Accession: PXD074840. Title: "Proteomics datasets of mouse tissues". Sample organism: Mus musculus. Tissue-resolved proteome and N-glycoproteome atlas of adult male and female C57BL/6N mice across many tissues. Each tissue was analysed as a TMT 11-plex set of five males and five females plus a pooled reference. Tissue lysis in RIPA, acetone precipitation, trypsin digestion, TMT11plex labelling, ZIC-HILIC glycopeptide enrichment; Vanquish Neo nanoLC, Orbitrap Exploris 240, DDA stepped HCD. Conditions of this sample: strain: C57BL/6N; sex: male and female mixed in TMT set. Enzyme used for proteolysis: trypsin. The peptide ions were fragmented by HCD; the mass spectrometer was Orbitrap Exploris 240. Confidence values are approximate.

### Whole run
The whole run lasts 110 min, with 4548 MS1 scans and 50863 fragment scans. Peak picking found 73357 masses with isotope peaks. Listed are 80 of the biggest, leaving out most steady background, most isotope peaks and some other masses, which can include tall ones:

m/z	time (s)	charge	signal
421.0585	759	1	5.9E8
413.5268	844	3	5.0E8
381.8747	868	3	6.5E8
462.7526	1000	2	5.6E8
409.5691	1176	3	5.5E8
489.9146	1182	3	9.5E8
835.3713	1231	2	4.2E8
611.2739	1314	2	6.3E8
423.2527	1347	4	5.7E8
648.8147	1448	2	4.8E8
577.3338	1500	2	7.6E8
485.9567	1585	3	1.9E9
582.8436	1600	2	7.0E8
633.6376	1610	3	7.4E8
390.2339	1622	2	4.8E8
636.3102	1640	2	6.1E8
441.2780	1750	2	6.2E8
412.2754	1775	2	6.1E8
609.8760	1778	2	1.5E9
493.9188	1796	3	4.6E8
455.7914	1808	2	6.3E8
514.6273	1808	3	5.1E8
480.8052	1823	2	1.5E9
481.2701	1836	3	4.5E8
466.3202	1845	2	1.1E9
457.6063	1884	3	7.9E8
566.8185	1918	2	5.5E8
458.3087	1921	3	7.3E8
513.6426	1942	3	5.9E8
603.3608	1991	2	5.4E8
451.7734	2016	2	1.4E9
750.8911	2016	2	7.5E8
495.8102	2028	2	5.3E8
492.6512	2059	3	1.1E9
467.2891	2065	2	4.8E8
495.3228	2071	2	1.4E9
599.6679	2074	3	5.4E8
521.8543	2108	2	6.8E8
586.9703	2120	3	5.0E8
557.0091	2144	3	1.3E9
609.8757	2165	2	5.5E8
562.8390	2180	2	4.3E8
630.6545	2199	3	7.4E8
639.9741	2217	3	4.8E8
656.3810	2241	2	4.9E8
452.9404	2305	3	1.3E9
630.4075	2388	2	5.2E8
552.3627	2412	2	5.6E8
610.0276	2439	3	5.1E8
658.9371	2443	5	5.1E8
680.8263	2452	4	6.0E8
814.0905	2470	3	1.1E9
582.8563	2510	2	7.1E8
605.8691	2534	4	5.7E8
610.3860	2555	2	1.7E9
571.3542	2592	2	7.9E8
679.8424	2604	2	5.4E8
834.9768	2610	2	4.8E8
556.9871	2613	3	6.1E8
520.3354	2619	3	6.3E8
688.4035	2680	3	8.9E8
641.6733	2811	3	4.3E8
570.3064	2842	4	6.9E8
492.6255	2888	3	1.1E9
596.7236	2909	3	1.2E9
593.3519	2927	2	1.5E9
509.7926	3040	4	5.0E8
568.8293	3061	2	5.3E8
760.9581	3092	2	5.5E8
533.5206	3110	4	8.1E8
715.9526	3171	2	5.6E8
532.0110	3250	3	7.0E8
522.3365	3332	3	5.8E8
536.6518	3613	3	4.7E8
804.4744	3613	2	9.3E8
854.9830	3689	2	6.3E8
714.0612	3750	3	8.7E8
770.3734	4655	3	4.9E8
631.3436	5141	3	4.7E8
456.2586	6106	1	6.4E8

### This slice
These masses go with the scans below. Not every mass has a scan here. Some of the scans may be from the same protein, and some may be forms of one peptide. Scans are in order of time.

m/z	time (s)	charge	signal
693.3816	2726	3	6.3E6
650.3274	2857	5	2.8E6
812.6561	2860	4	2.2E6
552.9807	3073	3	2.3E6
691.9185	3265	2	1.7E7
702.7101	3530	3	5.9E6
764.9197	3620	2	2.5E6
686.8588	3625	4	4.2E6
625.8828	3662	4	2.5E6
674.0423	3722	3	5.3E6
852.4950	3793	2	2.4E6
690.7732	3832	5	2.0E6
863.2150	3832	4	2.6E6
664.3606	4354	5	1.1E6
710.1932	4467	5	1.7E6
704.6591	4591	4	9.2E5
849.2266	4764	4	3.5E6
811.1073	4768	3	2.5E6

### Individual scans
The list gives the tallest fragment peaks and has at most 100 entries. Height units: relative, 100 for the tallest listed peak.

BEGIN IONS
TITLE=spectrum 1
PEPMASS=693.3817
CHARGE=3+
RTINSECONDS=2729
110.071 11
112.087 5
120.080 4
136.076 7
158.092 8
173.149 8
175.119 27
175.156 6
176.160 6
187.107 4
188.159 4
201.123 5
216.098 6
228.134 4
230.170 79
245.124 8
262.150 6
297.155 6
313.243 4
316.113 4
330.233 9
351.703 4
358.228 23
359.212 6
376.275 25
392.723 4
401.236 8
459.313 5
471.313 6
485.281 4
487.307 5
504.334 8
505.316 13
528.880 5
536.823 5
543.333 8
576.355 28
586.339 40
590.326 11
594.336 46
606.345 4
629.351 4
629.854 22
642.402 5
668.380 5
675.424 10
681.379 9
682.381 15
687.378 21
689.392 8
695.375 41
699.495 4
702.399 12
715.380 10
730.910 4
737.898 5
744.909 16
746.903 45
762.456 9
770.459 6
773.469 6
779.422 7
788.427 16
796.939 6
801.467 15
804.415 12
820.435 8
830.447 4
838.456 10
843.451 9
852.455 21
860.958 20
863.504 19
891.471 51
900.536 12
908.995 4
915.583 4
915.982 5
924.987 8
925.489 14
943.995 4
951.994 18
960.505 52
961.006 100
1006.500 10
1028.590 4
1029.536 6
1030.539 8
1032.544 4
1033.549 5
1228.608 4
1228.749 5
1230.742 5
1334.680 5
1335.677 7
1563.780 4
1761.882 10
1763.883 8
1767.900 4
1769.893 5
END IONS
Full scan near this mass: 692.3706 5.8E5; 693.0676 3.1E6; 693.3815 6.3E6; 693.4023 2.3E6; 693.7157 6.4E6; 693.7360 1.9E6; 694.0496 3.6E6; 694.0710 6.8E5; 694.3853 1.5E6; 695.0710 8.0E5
Peak assignments: tag ion 230.170, y8 891.471, b6++ 594.336, y11++ 746.903, b8++ 695.375, b3 586.339, y1 175.119, b1 358.228, b7++ 629.854, b11++ 852.455, precursor-H2O+++ 687.378, y13++ 860.958, b9++ 744.909, b10++ 788.427, y10++ 682.381, y12++ 804.415, y5 590.326, y9 1006.500, b4 715.380, b11-H2O++ 843.451, a1 330.233, y7 820.435, y2-NH3 245.124, y1-NH3 158.092, y6 689.392, b10-H2O++ 779.422, y2 262.150, internal SQ 216.098, b2 471.313, internal LS 201.123, internal EK(tmt)-CO 459.313, immonium R-NH3 112.087, internal EK(tmt) 487.307, b5++ 536.823, y11-H2O++ 737.898, b12++ 908.995, b13-NH3++ 943.995, y4-H2O 485.281, internal VS 187.107
Top hit: (tmt)-QLDEK(tmt)DAMVSQLSR
Probability: 0.99
Other contenders: nothing close

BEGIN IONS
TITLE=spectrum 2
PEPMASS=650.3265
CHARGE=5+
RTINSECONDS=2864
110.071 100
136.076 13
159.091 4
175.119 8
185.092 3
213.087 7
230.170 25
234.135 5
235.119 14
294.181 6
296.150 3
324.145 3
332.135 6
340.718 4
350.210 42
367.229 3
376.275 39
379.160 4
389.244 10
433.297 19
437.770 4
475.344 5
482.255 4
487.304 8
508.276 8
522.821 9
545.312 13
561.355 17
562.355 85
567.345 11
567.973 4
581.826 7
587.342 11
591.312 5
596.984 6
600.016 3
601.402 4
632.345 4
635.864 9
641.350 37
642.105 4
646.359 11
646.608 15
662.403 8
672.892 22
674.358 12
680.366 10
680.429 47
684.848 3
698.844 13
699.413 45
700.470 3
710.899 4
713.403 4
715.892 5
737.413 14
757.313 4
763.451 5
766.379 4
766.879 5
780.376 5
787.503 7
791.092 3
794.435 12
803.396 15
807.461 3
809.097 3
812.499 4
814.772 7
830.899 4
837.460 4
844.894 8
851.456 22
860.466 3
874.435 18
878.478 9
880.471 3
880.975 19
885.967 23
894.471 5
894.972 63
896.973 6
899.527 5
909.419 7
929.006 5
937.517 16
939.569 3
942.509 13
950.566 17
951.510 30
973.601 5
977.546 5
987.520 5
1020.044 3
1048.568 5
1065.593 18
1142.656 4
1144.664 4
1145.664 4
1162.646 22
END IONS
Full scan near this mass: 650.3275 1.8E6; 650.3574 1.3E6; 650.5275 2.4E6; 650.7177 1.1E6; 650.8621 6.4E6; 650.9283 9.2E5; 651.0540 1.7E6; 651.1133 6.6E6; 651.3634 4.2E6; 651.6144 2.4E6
Peak assignments: immonium H 110.071, tag ion 230.170, immonium Y 136.076, b9++ 698.844, y8++ 587.342, y7++ 522.821, y6++ 487.304, b11++ 844.894, y1 175.119, b12++ 909.419, y6 973.601, b10++ 780.376, y10++ 715.892, b4 757.313, b4++ 379.160, b2 482.255, b1 367.229
Top hit: (tmt)-HDC(cam)DLLREQYEEEQEAK(tmt)AELQR
Probability: 0.99
Other contenders: nothing close
Apparently also in the isolation window: (tmt)-SLDEEAIK(tmt)ENNSIHWK(tmt)/4 at m/z 650.86, with y1 376.275, b3 545.312, y2 562.355, b4 674.358, y3 699.413, b5 803.396, y4 812.499, b6 874.435, y5 899.527, b7 987.520

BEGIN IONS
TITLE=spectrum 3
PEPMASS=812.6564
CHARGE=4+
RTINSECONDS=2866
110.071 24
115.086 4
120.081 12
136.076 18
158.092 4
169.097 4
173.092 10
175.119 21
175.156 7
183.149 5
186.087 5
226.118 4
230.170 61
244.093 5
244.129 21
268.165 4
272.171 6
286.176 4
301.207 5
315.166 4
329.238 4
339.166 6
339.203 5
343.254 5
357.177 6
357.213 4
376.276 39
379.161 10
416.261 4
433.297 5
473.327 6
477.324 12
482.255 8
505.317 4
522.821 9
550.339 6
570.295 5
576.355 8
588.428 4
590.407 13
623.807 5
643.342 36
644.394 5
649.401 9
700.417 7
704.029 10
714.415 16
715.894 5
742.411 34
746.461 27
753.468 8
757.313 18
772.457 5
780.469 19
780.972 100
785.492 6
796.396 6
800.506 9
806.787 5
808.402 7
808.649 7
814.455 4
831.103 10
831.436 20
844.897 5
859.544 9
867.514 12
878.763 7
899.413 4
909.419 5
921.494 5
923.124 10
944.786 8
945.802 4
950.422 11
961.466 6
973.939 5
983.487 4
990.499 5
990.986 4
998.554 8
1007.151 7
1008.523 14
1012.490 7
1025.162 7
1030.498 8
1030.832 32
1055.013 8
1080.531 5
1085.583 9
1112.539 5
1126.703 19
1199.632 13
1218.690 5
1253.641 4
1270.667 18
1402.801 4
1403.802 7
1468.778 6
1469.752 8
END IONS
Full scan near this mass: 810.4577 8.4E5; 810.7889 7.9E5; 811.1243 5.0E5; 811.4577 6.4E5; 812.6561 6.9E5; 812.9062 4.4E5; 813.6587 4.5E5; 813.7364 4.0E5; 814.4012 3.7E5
Same neutral mass as scan 2, at another charge and at about the same time. Recurring here: that scan's b2, b4, b4++, b11++, b12++, y1, y7++ and y10++.
Peak assignments: tag ion 230.170, immonium H 110.071, y1 175.119, y18+++ iso1 831.436, immonium Y 136.076, b4 757.313, b4++ 379.161, y18+++ 831.103, y7++ 522.821, b2 482.255, y15++ 1055.013, b19+++ 944.786, precursor-NH3++++ iso1 808.649, b21+++ 1025.162, precursor-NH3++++ 808.402, b12++ 909.419, y14++ 990.499, b13++ 973.939, y10++ 715.894, b11++ 844.897, b7++ 570.295, y3 416.261, y1-NH3 158.092, b6 983.487
Top hit: (tmt)-HDC(cam)DLLREQYEEEQEAK(tmt)AELQR
Probability: 0.99
Other contenders: nothing close

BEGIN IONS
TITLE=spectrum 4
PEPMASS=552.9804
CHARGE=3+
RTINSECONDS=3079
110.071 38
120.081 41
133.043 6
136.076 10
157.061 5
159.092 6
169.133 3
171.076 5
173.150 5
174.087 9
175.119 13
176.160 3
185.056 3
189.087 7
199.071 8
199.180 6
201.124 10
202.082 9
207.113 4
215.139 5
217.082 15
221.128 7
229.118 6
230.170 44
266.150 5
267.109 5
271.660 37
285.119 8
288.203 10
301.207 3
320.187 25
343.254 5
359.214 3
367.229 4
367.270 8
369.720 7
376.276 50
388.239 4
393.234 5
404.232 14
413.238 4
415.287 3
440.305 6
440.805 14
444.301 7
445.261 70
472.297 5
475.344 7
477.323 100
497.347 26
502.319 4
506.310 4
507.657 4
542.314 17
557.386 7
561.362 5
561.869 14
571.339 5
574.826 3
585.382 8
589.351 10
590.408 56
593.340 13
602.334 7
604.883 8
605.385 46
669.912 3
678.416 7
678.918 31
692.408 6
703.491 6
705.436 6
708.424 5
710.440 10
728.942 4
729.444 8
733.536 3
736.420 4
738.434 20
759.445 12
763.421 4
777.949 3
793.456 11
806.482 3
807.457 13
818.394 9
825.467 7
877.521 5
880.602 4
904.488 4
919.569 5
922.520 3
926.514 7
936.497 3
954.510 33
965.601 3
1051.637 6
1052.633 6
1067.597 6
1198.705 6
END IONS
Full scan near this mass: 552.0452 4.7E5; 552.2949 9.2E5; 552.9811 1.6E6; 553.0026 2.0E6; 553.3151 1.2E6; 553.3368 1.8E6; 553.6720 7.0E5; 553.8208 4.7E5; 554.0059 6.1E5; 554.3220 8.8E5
Peak assignments: tag ion 230.170, immonium F 120.081, y5 593.340, y1 175.119, y7 793.456, b4 589.351, y6 692.408, b4-H2O 571.339, a5 708.424, b5 736.420, b3 502.319, y4 506.310, y8-NH3 904.488, b2 415.287
Top hit: K(tmt)GSSFQTVSALFR
Probability: 0.90
Other contenders: nothing close

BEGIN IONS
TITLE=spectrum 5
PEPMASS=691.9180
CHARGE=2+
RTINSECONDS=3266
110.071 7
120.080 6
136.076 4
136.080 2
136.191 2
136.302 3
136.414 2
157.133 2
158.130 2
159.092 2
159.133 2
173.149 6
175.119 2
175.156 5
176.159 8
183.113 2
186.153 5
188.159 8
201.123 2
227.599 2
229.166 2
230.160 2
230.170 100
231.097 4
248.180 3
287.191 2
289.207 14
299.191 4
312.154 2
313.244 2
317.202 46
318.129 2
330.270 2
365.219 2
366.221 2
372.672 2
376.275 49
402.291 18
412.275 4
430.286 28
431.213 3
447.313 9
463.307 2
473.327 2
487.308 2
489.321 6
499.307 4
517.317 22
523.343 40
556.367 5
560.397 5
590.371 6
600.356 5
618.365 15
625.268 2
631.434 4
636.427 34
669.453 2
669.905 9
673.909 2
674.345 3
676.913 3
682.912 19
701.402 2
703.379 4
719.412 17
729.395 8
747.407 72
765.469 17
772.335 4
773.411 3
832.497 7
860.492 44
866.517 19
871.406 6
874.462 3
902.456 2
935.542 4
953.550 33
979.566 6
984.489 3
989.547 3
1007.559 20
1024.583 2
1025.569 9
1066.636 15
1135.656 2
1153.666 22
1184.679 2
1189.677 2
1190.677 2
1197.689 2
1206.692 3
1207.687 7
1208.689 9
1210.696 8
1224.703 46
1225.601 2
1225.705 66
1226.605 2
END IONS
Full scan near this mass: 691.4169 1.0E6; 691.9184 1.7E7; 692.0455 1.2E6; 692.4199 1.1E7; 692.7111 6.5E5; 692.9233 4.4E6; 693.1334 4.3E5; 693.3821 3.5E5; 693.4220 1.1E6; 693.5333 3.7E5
Peak assignments: tag ion 230.170, b5 747.407, y1 376.275, b1 317.202, b6 860.492, y2 523.343, y3 636.427, y6 953.550, b2 430.286, b3 517.317, b7 1007.559, precursor-H2O++ 682.912, y5 866.517, a2 402.291, y4 765.469, a5 719.412, y7 1066.636, b4 618.365, a1 289.207, b5-H2O 729.395, a6 832.497, a4 590.371, a7 979.566, immonium F 120.080, a3 489.321, b4-H2O 600.356, internal TE 231.097, b3-H2O 499.307, b2-H2O 412.275, y6-H2O 935.542, internal LSTE 431.213, b7-H2O 989.547, internal STE 318.129, internal LS 201.123, internal LS-H2O 183.113
Top hit: (tmt)-SLSTELFK(tmt)
Probability: 0.50
Other contenders: (tmt)-SLSTEIFK(tmt) 0.50

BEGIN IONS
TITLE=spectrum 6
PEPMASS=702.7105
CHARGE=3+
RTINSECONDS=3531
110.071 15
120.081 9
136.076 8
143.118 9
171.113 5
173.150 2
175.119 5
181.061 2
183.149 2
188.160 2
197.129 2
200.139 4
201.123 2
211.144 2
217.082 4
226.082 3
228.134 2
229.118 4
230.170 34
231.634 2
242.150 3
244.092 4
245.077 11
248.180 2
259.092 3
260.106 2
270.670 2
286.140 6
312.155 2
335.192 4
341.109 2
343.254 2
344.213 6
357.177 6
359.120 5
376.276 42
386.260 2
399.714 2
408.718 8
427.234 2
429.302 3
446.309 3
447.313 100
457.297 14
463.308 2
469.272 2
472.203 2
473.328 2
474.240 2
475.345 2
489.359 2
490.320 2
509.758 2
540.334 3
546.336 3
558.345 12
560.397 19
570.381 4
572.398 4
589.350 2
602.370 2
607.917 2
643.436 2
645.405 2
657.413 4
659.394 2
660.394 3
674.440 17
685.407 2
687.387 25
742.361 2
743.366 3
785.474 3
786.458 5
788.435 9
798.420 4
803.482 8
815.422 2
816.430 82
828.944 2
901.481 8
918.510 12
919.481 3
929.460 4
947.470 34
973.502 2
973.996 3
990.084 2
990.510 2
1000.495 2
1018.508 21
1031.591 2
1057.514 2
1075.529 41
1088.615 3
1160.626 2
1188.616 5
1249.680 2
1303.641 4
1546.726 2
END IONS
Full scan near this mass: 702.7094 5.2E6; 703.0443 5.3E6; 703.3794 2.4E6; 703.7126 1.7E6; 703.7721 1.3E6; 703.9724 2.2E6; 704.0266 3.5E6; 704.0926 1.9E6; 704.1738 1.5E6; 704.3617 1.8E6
Peak assignments: y2 447.313, b5 816.430, y1 376.276, b8 1075.529, tag ion 230.170, b6 947.470, b4 687.387, b7 1018.508, y3 560.397, y4 674.440, b2 457.297, b3 558.345, y6 918.510, internal DE 245.077, internal GL-CO 143.118, a5 788.435, y6-NH3 901.481, y5 803.482, b1 344.213, internal ENI 357.177, internal GLD 286.140, internal DEN 359.120, y5-NH3 786.458, internal GL 171.113, b9 1188.616, b10 1303.641, b6-H2O 929.460, internal NI-CO 200.139, internal LD 229.118, b5-H2O 798.420, internal DE-CO 217.082, internal EN 244.092, y4-NH3 657.413, a6 919.481, a2 429.302, internal EE 259.092, internal AGL 242.150, b3-H2O 540.334, internal EN-H2O 226.082, y5-H2O 785.474, y8 1088.615, internal LDEN 472.203, a4 659.394, internal DEN-H2O 341.109, a7 990.510, b8-H2O 1057.514, internal LD-CO 201.123, internal NI 228.134, internal MAG 260.106, b12 1546.726, b7-H2O 1000.495, a9 1160.626, y7 1031.591
Top hit: (tmt)-NLTEEMAGLDENIAK(tmt)
Probability: 0.99
Other contenders: nothing close

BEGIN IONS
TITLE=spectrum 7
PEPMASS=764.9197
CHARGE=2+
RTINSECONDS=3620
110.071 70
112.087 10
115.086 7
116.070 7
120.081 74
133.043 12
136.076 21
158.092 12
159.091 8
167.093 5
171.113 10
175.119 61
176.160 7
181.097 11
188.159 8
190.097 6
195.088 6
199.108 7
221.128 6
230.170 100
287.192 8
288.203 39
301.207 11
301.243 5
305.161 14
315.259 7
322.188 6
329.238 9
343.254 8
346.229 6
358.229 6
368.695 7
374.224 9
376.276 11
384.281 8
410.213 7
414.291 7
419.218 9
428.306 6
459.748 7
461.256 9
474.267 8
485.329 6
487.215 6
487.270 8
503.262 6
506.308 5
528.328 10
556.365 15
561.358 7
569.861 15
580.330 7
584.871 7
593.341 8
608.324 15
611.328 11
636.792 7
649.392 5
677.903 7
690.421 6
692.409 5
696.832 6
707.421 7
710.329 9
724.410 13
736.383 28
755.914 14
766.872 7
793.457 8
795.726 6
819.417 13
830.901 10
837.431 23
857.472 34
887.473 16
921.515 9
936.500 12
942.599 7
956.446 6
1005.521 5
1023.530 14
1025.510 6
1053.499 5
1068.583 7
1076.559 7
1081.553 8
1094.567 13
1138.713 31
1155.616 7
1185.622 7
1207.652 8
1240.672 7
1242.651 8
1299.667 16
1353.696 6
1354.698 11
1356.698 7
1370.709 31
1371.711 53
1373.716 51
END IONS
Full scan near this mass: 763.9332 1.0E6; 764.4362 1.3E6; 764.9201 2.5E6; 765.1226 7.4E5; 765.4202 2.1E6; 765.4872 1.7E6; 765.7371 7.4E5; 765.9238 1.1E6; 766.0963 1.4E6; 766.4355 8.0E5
Relative to scan 4, this peptide measures about 128.09 Da lighter. Recurring here: scan 4's y1, y4, y5, y6 and y7. Shifted by that mass: scan 4's b2 to 287.192 (b1 here), b3 to 374.224 (b2 here), b4 to 461.256 (b3 here), b5 to 608.324 (b4 here).
Peak assignments: tag ion 230.170, immonium F 120.081, y1 175.119, b5 736.383, b6 837.431, b4 608.324, y2-NH3 305.161, precursor-H2O++ 755.914, b8 1023.530, b6-H2O 819.417, b9 1094.567, b7 936.500, y1-NH3 158.092, immonium R-NH3 112.087, b3 461.256, b2 374.224, y8 921.515, b10 1207.652, b1 287.192, y11 1242.651, y5 593.341, y7 793.457, y10 1155.616, y9 1068.583, b9-H2O 1076.559, a4 580.330, y2 322.188, a2 346.229, y4 506.308, y6 692.409, b8-H2O 1005.521
Top hit: (tmt)-GSSFQTVSALFR
Probability: 0.99
Other contenders: nothing close

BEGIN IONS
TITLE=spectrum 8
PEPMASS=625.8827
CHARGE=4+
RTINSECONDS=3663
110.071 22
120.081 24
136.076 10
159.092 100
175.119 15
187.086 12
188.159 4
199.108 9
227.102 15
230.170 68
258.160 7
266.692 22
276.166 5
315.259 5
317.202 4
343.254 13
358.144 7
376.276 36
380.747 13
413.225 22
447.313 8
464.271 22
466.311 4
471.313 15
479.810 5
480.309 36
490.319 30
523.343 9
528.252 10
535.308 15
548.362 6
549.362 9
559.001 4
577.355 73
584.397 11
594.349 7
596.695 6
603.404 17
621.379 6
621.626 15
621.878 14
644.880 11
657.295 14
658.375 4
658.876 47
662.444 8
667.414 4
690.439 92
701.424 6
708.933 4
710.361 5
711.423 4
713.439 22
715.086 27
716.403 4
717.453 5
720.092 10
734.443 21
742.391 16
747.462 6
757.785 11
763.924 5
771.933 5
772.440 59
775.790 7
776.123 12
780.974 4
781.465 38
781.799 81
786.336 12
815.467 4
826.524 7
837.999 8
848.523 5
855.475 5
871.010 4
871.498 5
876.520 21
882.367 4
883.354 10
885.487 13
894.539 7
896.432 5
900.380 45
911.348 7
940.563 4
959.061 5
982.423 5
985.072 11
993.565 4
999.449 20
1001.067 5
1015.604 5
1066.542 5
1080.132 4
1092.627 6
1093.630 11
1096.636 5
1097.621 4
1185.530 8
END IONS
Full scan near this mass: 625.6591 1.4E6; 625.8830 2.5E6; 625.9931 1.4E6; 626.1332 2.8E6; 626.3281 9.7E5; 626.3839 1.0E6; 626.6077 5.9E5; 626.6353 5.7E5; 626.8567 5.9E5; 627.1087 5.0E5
Peak assignments: tag ion 230.170, y1 376.276, y2++ 266.692, b4 713.439, b2 471.313, precursor-NH3++++ 621.626, precursor-NH3++++ iso1 621.878, b1 343.254, y4++ 380.747, b3 584.397, b13++ 985.072, y14+++ 720.092, y10++ 837.999, y11++ 894.539, b5 826.524, y11+++ 596.695, precursor-H2O++++ 621.379, y13++ 1015.604, y12++ 959.061, a1 315.259, y7++ 667.414, y10+++ 559.001, y9++ 780.974, b11++ 871.010, b6 940.563
Top hit: (tmt)-IQLELNQVK(tmt)SEIDRK(tmt)
Probability: 0.99
Other contenders: nothing close
Apparently also in the isolation window: (tmt)-SFLIWVNEEDHTR/3 at m/z 625.66, with y1 175.119, y2 276.166, y3 413.225, b2 464.271, y4 528.252, b3 577.355, y5 657.295, b4 690.439, y6 786.336, b5 876.520, y7 900.380, y8 999.449, y9 1185.530

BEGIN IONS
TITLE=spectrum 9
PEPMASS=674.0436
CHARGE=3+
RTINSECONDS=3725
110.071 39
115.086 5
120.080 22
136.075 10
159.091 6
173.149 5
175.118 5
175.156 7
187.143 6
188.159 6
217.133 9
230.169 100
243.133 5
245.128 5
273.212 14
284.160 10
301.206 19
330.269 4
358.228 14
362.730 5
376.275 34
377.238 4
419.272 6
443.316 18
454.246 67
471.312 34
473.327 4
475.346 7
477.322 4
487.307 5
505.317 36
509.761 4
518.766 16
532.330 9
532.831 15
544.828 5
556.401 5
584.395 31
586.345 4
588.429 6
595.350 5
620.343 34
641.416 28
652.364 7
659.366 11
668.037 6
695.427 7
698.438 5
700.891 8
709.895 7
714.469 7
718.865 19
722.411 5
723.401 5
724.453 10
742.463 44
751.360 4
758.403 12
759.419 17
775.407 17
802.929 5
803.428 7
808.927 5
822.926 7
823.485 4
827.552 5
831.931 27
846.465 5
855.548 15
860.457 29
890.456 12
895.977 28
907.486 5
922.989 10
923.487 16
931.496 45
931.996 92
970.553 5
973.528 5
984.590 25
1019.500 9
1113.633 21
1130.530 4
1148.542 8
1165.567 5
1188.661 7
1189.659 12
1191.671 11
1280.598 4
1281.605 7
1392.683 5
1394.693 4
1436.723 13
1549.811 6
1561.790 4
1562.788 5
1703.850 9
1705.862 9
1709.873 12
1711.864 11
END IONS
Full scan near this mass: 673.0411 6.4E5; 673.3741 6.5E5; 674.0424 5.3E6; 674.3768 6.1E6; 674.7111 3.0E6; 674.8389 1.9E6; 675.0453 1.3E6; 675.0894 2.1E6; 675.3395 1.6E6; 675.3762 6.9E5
Peak assignments: tag ion 230.169, y5++ 454.246, b6 742.463, y2 505.317, y1 376.275, y3 620.343, b3 471.312, b4 584.395, y13++ 860.457, b5 641.416, b8 984.590, b9 1113.633, b1 301.206, y10++ 718.865, a3 443.316, y11++ 775.407, y4-NH3 759.419, y6++ 518.766, b7 855.548, b2 358.228, a1 273.212, y10 1436.723, y5-NH3 890.456, b12++ 758.403, b6-H2O 724.453, y6-NH3 1019.500, b11++ 700.891, y7-NH3 1148.542, b13++ 822.926, a6 714.469, precursor-H2O+++ 668.037, y11 1549.811, y2-H2O 487.307, internal LE 243.133, y7 1165.567, a4 556.401, y5 907.486, a7 827.552, y6-H2O++ 509.761
Top hit: (tmt)-AGLLGTLEEMRDEK(tmt)
Probability: 0.99
Other contenders: nothing close

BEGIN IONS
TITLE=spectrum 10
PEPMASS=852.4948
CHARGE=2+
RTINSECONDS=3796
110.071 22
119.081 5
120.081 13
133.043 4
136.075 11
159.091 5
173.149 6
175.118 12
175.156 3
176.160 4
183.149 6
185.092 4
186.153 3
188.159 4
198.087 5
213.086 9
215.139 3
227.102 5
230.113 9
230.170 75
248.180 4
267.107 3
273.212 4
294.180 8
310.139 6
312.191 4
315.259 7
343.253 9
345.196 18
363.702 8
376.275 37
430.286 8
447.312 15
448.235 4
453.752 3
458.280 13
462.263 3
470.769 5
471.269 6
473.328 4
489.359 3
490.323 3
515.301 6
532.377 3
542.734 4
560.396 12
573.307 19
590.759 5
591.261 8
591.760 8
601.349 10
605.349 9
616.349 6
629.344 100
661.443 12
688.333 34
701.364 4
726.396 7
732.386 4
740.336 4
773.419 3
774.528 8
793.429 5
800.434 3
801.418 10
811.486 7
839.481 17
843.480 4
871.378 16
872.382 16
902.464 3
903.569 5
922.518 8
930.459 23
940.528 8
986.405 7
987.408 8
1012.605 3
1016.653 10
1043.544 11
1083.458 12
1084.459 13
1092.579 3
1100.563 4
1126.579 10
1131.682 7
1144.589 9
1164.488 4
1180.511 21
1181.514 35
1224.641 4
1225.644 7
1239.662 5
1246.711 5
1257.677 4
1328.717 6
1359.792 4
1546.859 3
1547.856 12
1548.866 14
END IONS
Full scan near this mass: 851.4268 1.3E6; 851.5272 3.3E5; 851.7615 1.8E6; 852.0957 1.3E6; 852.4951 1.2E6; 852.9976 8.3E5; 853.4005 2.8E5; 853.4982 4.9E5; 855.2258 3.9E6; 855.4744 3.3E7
Peak assignments: tag ion 230.170, y1 376.275, b4 688.333, b6 930.459, b3 573.307, b1 345.196, y2 447.312, b2 458.280, y4 661.443, y3 560.396, b7 1043.544, b8-H2O 1126.579, y7 1016.653, b5 801.418, b8 1144.589, y5 774.528, a2 430.286, y8 1131.682, b10 1328.717, b9-H2O 1239.662, y9 1246.711, y6 903.569, b9 1257.677, y10 1359.792, precursor-H2O++ 843.480, a6 902.464, a5 773.419
Top hit: (tmt)-DIDDLELTLAK(tmt)
Probability: 0.99
Other contenders: nothing close

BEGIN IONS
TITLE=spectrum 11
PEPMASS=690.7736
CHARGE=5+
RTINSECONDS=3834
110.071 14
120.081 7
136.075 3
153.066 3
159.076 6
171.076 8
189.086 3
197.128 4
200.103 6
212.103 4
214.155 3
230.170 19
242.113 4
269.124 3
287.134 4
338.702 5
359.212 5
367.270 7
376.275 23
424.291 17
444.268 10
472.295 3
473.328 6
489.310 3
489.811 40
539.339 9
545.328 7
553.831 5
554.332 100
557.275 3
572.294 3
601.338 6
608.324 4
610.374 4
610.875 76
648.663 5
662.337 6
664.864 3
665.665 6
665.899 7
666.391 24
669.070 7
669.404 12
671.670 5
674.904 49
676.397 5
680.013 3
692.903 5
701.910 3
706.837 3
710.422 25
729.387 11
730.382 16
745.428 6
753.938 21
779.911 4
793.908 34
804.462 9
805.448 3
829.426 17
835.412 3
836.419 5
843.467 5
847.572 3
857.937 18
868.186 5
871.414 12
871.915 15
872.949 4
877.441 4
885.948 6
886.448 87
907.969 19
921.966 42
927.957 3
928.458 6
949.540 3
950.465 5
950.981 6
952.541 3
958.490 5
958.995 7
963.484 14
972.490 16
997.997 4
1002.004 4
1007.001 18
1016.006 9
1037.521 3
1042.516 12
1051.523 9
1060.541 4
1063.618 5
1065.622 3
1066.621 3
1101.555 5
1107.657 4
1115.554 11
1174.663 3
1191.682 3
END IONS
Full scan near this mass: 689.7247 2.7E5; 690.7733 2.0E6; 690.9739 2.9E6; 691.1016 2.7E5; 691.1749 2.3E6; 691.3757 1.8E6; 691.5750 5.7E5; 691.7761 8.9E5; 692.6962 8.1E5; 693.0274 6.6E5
Peak assignments: y5++ 554.332, b14++ 886.448, y6++ 610.875, y7++ 674.904, b15++ 921.966, y4++ 489.811, b11++ 793.908, y8++ 710.422, y7-NH3++ 666.391, y1 376.275, y9++ 753.938, tag ion 230.170, b13++ 857.937, b17-H2O++ 1007.001, b12++ 829.426, y3++ 424.291, b16++ 972.490, b4 730.382, b16-H2O++ 963.484, b18-H2O++ 1042.516, b10++ 729.387, b19++ 1115.554, y10++ 804.462, b17++ 1016.006, b18++ 1051.523, internal TS-H2O 171.076, y7-H2O++ 665.899, y5-H2O++ 545.328, y2++ 367.270, internal SA 159.076, internal AQ 200.103, b3 601.338, y9-NH3++ 745.428, b5 843.467, b1 359.212, b14-H2O++ 877.441, b8++ 608.324, internal SAQ 287.134, y5 1107.657, y8-NH3++ 701.910, b2 472.295, y3 847.572, b9++ 664.864, internal TS 189.086, internal SAQ-H2O 269.124
Top hit: (tmt)-ELEEISERLEEAGGATSAQIEMNK(tmt)K(tmt)
Probability: 0.99
Other contenders: nothing close

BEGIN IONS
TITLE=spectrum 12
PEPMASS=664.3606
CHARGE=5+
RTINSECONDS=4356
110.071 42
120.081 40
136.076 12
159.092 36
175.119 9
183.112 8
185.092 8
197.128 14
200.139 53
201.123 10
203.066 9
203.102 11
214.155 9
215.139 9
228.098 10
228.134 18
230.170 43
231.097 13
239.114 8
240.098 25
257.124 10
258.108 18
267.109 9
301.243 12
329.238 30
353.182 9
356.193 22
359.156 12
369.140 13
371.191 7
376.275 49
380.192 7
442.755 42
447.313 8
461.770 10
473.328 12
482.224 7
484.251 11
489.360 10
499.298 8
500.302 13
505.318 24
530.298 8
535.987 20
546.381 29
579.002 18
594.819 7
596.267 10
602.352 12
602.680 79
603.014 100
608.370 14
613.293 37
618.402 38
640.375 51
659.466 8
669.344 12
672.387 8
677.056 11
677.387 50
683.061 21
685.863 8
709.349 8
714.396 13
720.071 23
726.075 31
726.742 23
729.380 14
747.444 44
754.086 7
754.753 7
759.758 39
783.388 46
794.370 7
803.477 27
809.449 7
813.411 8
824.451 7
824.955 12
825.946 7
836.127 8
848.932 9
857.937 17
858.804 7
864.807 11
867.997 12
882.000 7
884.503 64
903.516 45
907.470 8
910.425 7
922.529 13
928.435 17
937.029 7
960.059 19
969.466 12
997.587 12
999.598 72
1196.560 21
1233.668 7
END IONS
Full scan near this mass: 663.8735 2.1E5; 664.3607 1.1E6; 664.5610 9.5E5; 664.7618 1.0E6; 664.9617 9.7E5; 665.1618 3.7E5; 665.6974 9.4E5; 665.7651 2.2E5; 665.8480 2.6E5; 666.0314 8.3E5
Peak assignments: y12+++ iso1 603.014, y12+++ 602.680, y5 884.503, a2 200.139, y13+++ 640.375, y1 376.275, y12++ 903.516, y4 747.444, tag ion 230.170, y5++ 442.755, immonium H 110.071, y16+++ 759.758, y3 618.402, b5 613.293, y15+++ 726.075, y10++ 803.477, internal QE-H2O 240.098, y2 505.318, b3 356.193, y14+++ 683.061, y10+++ 535.987, y13++ 960.059, internal QE 258.108, b2 228.134, y11+++ 579.002, b8 928.435, internal LT-H2O 197.128, internal TE 231.097, y11++ 867.997, internal TEQ 359.156, y6 997.587, b4 484.251, y19+++ 864.807, internal TE-CO 203.102, internal IS 201.123, internal QQ 257.124, b5-NH3 596.267, internal LT 215.139, internal SD 203.066, internal QEI-H2O 353.182, internal HE 267.109, internal IS-H2O 183.112, b7 813.411, y6++ 499.298, internal HE-CO 239.114, b6-NH3 709.349, b8-H2O 910.425, internal IHE 380.192, internal QEI 371.191
Top hit: NLQQEISDLTEQIAEGGK(tmt)HIHELEK(tmt)
Probability: 0.99
Other contenders: nothing close

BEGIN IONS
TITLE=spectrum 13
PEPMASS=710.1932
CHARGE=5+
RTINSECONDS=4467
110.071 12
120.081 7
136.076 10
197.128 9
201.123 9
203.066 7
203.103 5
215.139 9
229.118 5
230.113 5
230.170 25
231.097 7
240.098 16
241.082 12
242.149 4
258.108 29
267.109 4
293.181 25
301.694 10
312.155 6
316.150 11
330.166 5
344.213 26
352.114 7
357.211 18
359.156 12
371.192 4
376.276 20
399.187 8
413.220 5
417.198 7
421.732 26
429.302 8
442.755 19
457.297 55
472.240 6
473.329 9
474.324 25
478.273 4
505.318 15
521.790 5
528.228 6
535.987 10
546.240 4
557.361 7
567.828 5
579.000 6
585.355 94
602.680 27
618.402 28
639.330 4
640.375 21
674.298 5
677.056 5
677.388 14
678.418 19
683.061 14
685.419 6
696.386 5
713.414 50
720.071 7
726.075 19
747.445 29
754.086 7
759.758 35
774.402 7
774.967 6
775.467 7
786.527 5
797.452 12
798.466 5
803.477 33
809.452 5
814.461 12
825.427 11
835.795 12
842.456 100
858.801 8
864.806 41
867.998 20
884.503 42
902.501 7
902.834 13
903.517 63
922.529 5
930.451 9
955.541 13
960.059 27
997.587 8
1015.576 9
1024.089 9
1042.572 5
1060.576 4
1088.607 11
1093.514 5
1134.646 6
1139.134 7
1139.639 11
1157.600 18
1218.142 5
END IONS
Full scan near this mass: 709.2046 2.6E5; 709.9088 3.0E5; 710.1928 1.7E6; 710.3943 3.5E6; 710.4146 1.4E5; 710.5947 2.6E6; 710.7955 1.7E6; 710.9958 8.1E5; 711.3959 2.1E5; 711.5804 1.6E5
Relative to scan 12, this peptide measures about 229.16 Da heavier. Recurring here: that scan's y12++, y12+++, y13++, y13+++, y14+++, y15+++, y16+++ and y19+++. Moved by the same mass: scan 12's b2 to 457.297, b3 to 585.355, b4 to 713.414, b5 to 842.456, b7 to 1042.572.
Peak assignments: b5 842.456, b3 585.355, y12++ 903.517, b2 457.297, b4 713.414, y5 884.503, y19+++ 864.806, y16+++ 759.758, y10++ 803.477, y4 747.445, internal QE 258.108, y3 618.402, y13++ 960.059, y12+++ 602.680, b1 344.213, tag ion 230.170, y13+++ 640.375, y1 376.276, y11++ 867.998, y5++ 442.755, y15+++ 726.075, b8 1157.600, internal QE-H2O 240.098, y2 505.318, y14+++ 683.061, b6 955.541, y20+++ iso1 902.834, y18+++ 835.795, immonium H 110.071, y17+++ 797.452, internal TEQ 359.156, a5 814.461, y16++ iso1 1139.639, internal ISD 316.150, y15++ 1088.607, b5-NH3 825.427, y10+++ 535.987, internal LT 215.139, internal LT-H2O 197.128, y14++ 1024.089, internal IS 201.123, y14-NH3++ 1015.576, y6 997.587, a2 429.302, a3 557.361, internal SDLT 417.198, y20+++ 902.501, y16++ 1139.134, internal TE 231.097, y9++ iso1 775.467, internal SD 203.066, a4 685.419, y11+++ 579.000, internal EIS-H2O 312.155, y9++ 774.967, y7 1134.646, internal LTEQ 472.240, b4-NH3 696.386, internal DL 229.118, internal TE-CO 203.103, y7++ 567.828, internal EIS 330.166, b7 1042.572, internal QE-CO 230.113, internal QEI 371.192, internal HE 267.109, internal LQ 242.149
Top hit: (tmt)-NLQQEISDLTEQIAEGGK(tmt)HIHELEK(tmt)
Probability: 0.99
Other contenders: nothing close

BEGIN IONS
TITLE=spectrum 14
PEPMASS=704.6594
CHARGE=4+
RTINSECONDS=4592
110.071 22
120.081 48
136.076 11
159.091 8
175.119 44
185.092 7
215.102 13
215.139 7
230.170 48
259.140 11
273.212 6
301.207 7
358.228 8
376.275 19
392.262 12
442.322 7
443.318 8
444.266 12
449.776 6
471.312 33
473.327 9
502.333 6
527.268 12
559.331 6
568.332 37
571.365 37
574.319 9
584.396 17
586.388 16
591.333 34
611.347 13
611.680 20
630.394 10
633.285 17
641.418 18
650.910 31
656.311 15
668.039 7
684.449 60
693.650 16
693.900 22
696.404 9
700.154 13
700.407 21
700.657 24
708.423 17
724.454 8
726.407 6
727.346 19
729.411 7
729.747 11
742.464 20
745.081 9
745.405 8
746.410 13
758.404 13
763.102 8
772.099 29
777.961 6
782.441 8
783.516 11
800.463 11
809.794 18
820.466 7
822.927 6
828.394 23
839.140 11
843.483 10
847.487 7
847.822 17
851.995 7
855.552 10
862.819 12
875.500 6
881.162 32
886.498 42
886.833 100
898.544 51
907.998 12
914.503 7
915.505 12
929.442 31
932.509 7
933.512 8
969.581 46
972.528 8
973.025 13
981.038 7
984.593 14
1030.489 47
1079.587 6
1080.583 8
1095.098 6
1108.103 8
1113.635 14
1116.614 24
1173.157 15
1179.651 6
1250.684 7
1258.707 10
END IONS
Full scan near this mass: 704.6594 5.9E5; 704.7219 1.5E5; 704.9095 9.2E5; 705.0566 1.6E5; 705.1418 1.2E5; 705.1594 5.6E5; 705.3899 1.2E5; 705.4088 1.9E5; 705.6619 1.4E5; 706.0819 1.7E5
Relative to scan 9, this peptide measures about 795.50 Da heavier. Shared peaks include that scan's b4, b5, b6, b7, b8, b9, b12++ and b13++. Moved by the same mass, divided by the ion's charge: that scan's y5++ to 851.995 (y12++ here), y10++ to 1116.614 (y17++ here), y11++ to 1173.157 (y18++ here).
Peak assignments: tag ion 230.170, y1 175.119, y12+++ 568.332, b3 471.312, y9++ 650.910, b17+++ 772.099, precursor-NH3++++ iso1 700.657, y17++ 1116.614, precursor-NH3++++ 700.407, b6 742.464, y13+++ iso1 611.680, b5 641.418, b18+++ 809.794, b4 584.396, b19+++ iso1 847.822, y10++ 708.423, y8++ 586.388, y18++ 1173.157, b9 1113.635, b8 984.593, b12++ 758.404, y13+++ 611.347, precursor-H2O++++ 700.154, y14-NH3++ iso1 973.025, y13-NH3++ 907.998, b16+++ iso1 729.747, y20+++ 839.140, y2-NH3 259.140, b7 855.552, y5 630.394, y12-NH3++ 843.483, b2 358.228, y17-NH3++ 1108.103, b6-H2O 724.454, y14-NH3++ 972.528, a3 443.318, y18+++ 782.441, y14++ 981.038, b1 301.207, b19+++ 847.487, b16+++ 729.411, y12++ 851.995, b14+++ 668.039, y4 502.333, a1 273.212, y16-NH3++ 1079.587, b13++ 822.927, y11-NH3++ 777.961
Top hit: (tmt)-AGLLGTLEEMRDEK(tmt)LAQLITR
Probability: 0.99
Other contenders: nothing close

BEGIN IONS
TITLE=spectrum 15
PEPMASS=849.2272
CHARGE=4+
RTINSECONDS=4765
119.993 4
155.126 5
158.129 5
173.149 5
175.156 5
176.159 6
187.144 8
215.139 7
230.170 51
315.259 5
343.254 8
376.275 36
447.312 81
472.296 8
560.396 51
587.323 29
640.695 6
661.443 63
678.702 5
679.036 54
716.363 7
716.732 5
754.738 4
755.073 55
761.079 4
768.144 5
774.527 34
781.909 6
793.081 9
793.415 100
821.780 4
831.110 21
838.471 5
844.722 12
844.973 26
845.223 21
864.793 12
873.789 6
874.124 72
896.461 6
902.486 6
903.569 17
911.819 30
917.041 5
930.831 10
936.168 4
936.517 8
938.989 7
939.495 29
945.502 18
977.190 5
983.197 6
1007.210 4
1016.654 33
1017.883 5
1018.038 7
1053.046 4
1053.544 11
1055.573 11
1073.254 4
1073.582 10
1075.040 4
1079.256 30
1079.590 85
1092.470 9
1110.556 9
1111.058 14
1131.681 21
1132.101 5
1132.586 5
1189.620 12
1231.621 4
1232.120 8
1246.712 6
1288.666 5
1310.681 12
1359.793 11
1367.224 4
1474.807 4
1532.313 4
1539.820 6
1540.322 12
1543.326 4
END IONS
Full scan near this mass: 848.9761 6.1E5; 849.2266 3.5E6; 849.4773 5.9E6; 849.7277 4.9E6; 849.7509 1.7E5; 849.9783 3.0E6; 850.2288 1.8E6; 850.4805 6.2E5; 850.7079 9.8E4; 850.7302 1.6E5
Compared with scan 10, the neutral mass is about 1689.90 Da heavier. The peaks in common include that scan's y3, y4, y5, y6, y7, y8, y9 and y10.
Peak assignments: b14+++ 793.415, y2 447.312, b16+++ 874.124, y4 661.443, b13+++ 755.073, b11+++ 679.036, y3 560.396, tag ion 230.170, y1 376.275, y5 774.527, y7 1016.654, b17+++ 911.819, b3 587.323, precursor-NH3++++ 844.973, precursor-NH3++++ iso1 845.223, b15+++ 831.110, y8 1131.681, b18+++ 945.502, y6 903.569, b16++ 1310.681, b14++ 1189.620, precursor-H2O++++ 844.722, y10 1359.793, b7 1092.470, internal LT-CO 187.144, b1 343.254, b2 472.296, y18+++ 936.517, internal LT 215.139, b4 716.363, b9++ 781.909, b19+++ 983.197, b10+++ 640.695, y9 1246.712, y14+++ 768.144, b13++ 1132.101, b12+++ 716.732, y20+++ 1017.883, a1 315.259, b17++ 1367.224, y11 1474.807
Top hit: (tmt)-LEDEC(cam)SELK(tmt)K(tmt)DIDDLELTLAK(tmt)
Probability: 0.99
Other contenders: nothing close

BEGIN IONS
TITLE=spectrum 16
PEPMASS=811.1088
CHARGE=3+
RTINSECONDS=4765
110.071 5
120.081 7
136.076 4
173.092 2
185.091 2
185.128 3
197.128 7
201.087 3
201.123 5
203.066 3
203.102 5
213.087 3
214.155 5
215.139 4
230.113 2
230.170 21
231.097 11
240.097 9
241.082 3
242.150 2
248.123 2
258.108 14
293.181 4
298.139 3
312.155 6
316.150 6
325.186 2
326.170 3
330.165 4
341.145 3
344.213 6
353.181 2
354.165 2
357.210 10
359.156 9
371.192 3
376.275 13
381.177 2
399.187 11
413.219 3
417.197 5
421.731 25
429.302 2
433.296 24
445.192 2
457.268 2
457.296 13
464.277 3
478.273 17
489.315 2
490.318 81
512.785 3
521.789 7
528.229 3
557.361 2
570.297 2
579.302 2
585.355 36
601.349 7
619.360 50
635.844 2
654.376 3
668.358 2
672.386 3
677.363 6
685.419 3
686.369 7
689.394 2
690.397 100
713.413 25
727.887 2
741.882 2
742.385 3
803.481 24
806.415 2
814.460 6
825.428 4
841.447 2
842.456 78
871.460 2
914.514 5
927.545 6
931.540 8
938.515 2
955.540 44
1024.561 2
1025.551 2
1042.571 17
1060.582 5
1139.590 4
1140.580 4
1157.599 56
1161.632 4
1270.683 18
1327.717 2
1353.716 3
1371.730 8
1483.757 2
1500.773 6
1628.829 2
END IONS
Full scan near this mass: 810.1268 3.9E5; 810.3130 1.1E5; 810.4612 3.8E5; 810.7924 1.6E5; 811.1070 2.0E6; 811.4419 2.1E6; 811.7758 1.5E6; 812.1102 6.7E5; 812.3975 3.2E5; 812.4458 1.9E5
Compared with scan 13, this peptide measures about 1115.63 Da lighter. Recurring here: scan 13's b2, b3, b4, b5, b6, b7, b8 and y1.
Peak assignments: y5 690.397, y3 490.318, b5 842.456, b8 1157.599, y4 619.360, b6 955.540, b3 585.355, b4 713.413, y2 433.296, y6 803.481, tag ion 230.170, b9 1270.683, b7 1042.571, internal QE 258.108, b2 457.296, y1 376.275, internal TE 231.097, internal QE-H2O 240.097, internal TEQ 359.156, b10 1371.730, y7 931.540, internal LT-H2O 197.128, y11-H2O++ 686.369, y4-H2O 601.349, y8-H2O++ 521.789, b1 344.213, a5 814.460, internal EIS-H2O 312.155, a6 927.545, internal ISD 316.150, b11 1500.773, y7-NH3 914.514, internal LQ-CO 214.155, internal SDLT 417.197, y8 1060.582, internal TE-CO 203.102, internal IS 201.123, b5-NH3 825.428, internal LT 215.139, y9 1161.632, b8-NH3 1140.580, internal EIS 330.165, b8-H2O 1139.590, internal SD 203.066, internal TE-H2O 213.087, y5-H2O 672.386, b10-H2O 1353.716, internal QEI 371.192, internal ISD-H2O 298.139, internal IA 185.128, a4 685.419, internal AE 201.087, internal TEQ-H2O 341.145, b7-NH3 1025.551, b12 1628.829, a3 557.361, internal AE-CO 173.092, internal QEI-H2O 353.181, a2 429.302, internal LQ 242.150, y7-H2O++ 457.268, b6-NH3 938.515, b11-NH3 1483.757, internal EISD 445.192, b7-H2O 1024.561, internal QE-CO 230.113
Top hit: (tmt)-NLQQEISDLTEQIAEGGK(tmt)
Probability: 0.99
Other contenders: nothing close

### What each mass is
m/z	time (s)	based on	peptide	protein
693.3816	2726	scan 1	(tmt)-QLDEK(tmt)DAMVSQLSR	Myh4
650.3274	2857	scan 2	(tmt)-HDC(cam)DLLREQYEEEQEAK(tmt)AELQR	Myh4 (or a close relative)
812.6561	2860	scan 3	(tmt)-HDC(cam)DLLREQYEEEQEAK(tmt)AELQR	Myh4 (or a close relative)
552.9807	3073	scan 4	K(tmt)GSSFQTVSALFR	Myh4 (or a close relative)
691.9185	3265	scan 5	(tmt)-SLSTELFK(tmt) (I or L uncertain)	Myh4 (or a close relative)
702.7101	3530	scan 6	(tmt)-NLTEEMAGLDENIAK(tmt)	Myh4 (or a close relative)
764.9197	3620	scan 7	(tmt)-GSSFQTVSALFR	Myh4 (or a close relative)
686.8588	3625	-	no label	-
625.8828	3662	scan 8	(tmt)-IQLELNQVK(tmt)SEIDRK(tmt)	Myh4 (or a close relative)
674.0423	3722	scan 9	(tmt)-AGLLGTLEEMRDEK(tmt)	Myh4
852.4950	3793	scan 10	(tmt)-DIDDLELTLAK(tmt)	Myh4 (or a close relative)
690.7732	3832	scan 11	(tmt)-ELEEISERLEEAGGATSAQIEMNK(tmt)K(tmt)	Myh4 (or a close relative)
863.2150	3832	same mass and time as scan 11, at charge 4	(tmt)-ELEEISERLEEAGGATSAQIEMNK(tmt)K(tmt)	Myh4 (or a close relative)
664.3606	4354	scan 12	NLQQEISDLTEQIAEGGK(tmt)HIHELEK(tmt)	Myh4 (or a close relative)
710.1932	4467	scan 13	(tmt)-NLQQEISDLTEQIAEGGK(tmt)HIHELEK(tmt)	Myh4 (or a close relative)
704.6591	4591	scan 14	(tmt)-AGLLGTLEEMRDEK(tmt)LAQLITR	Myh4
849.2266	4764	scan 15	(tmt)-LEDEC(cam)SELK(tmt)K(tmt)DIDDLELTLAK(tmt)	Myh4 (or a close relative)
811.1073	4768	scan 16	(tmt)-NLQQEISDLTEQIAEGGK(tmt)	Myh4 (or a close relative)

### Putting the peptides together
- Scans 1, 2, 3, 4, 5, 6, 7, 8, 9, 10, 11, 12, 13, 14, 15 and 16: 14 peptides of Myosin-4 (Myh4, Q5SX39). These scans cover residues 644-656, 771-791, 947-967, 981-995, 1146-1170, 1294-1307, 1342-1363, 1480-1487, 1508-1532 and 1565-1579 of its 1939 residues. 11 of the peptides could also come from a close relative.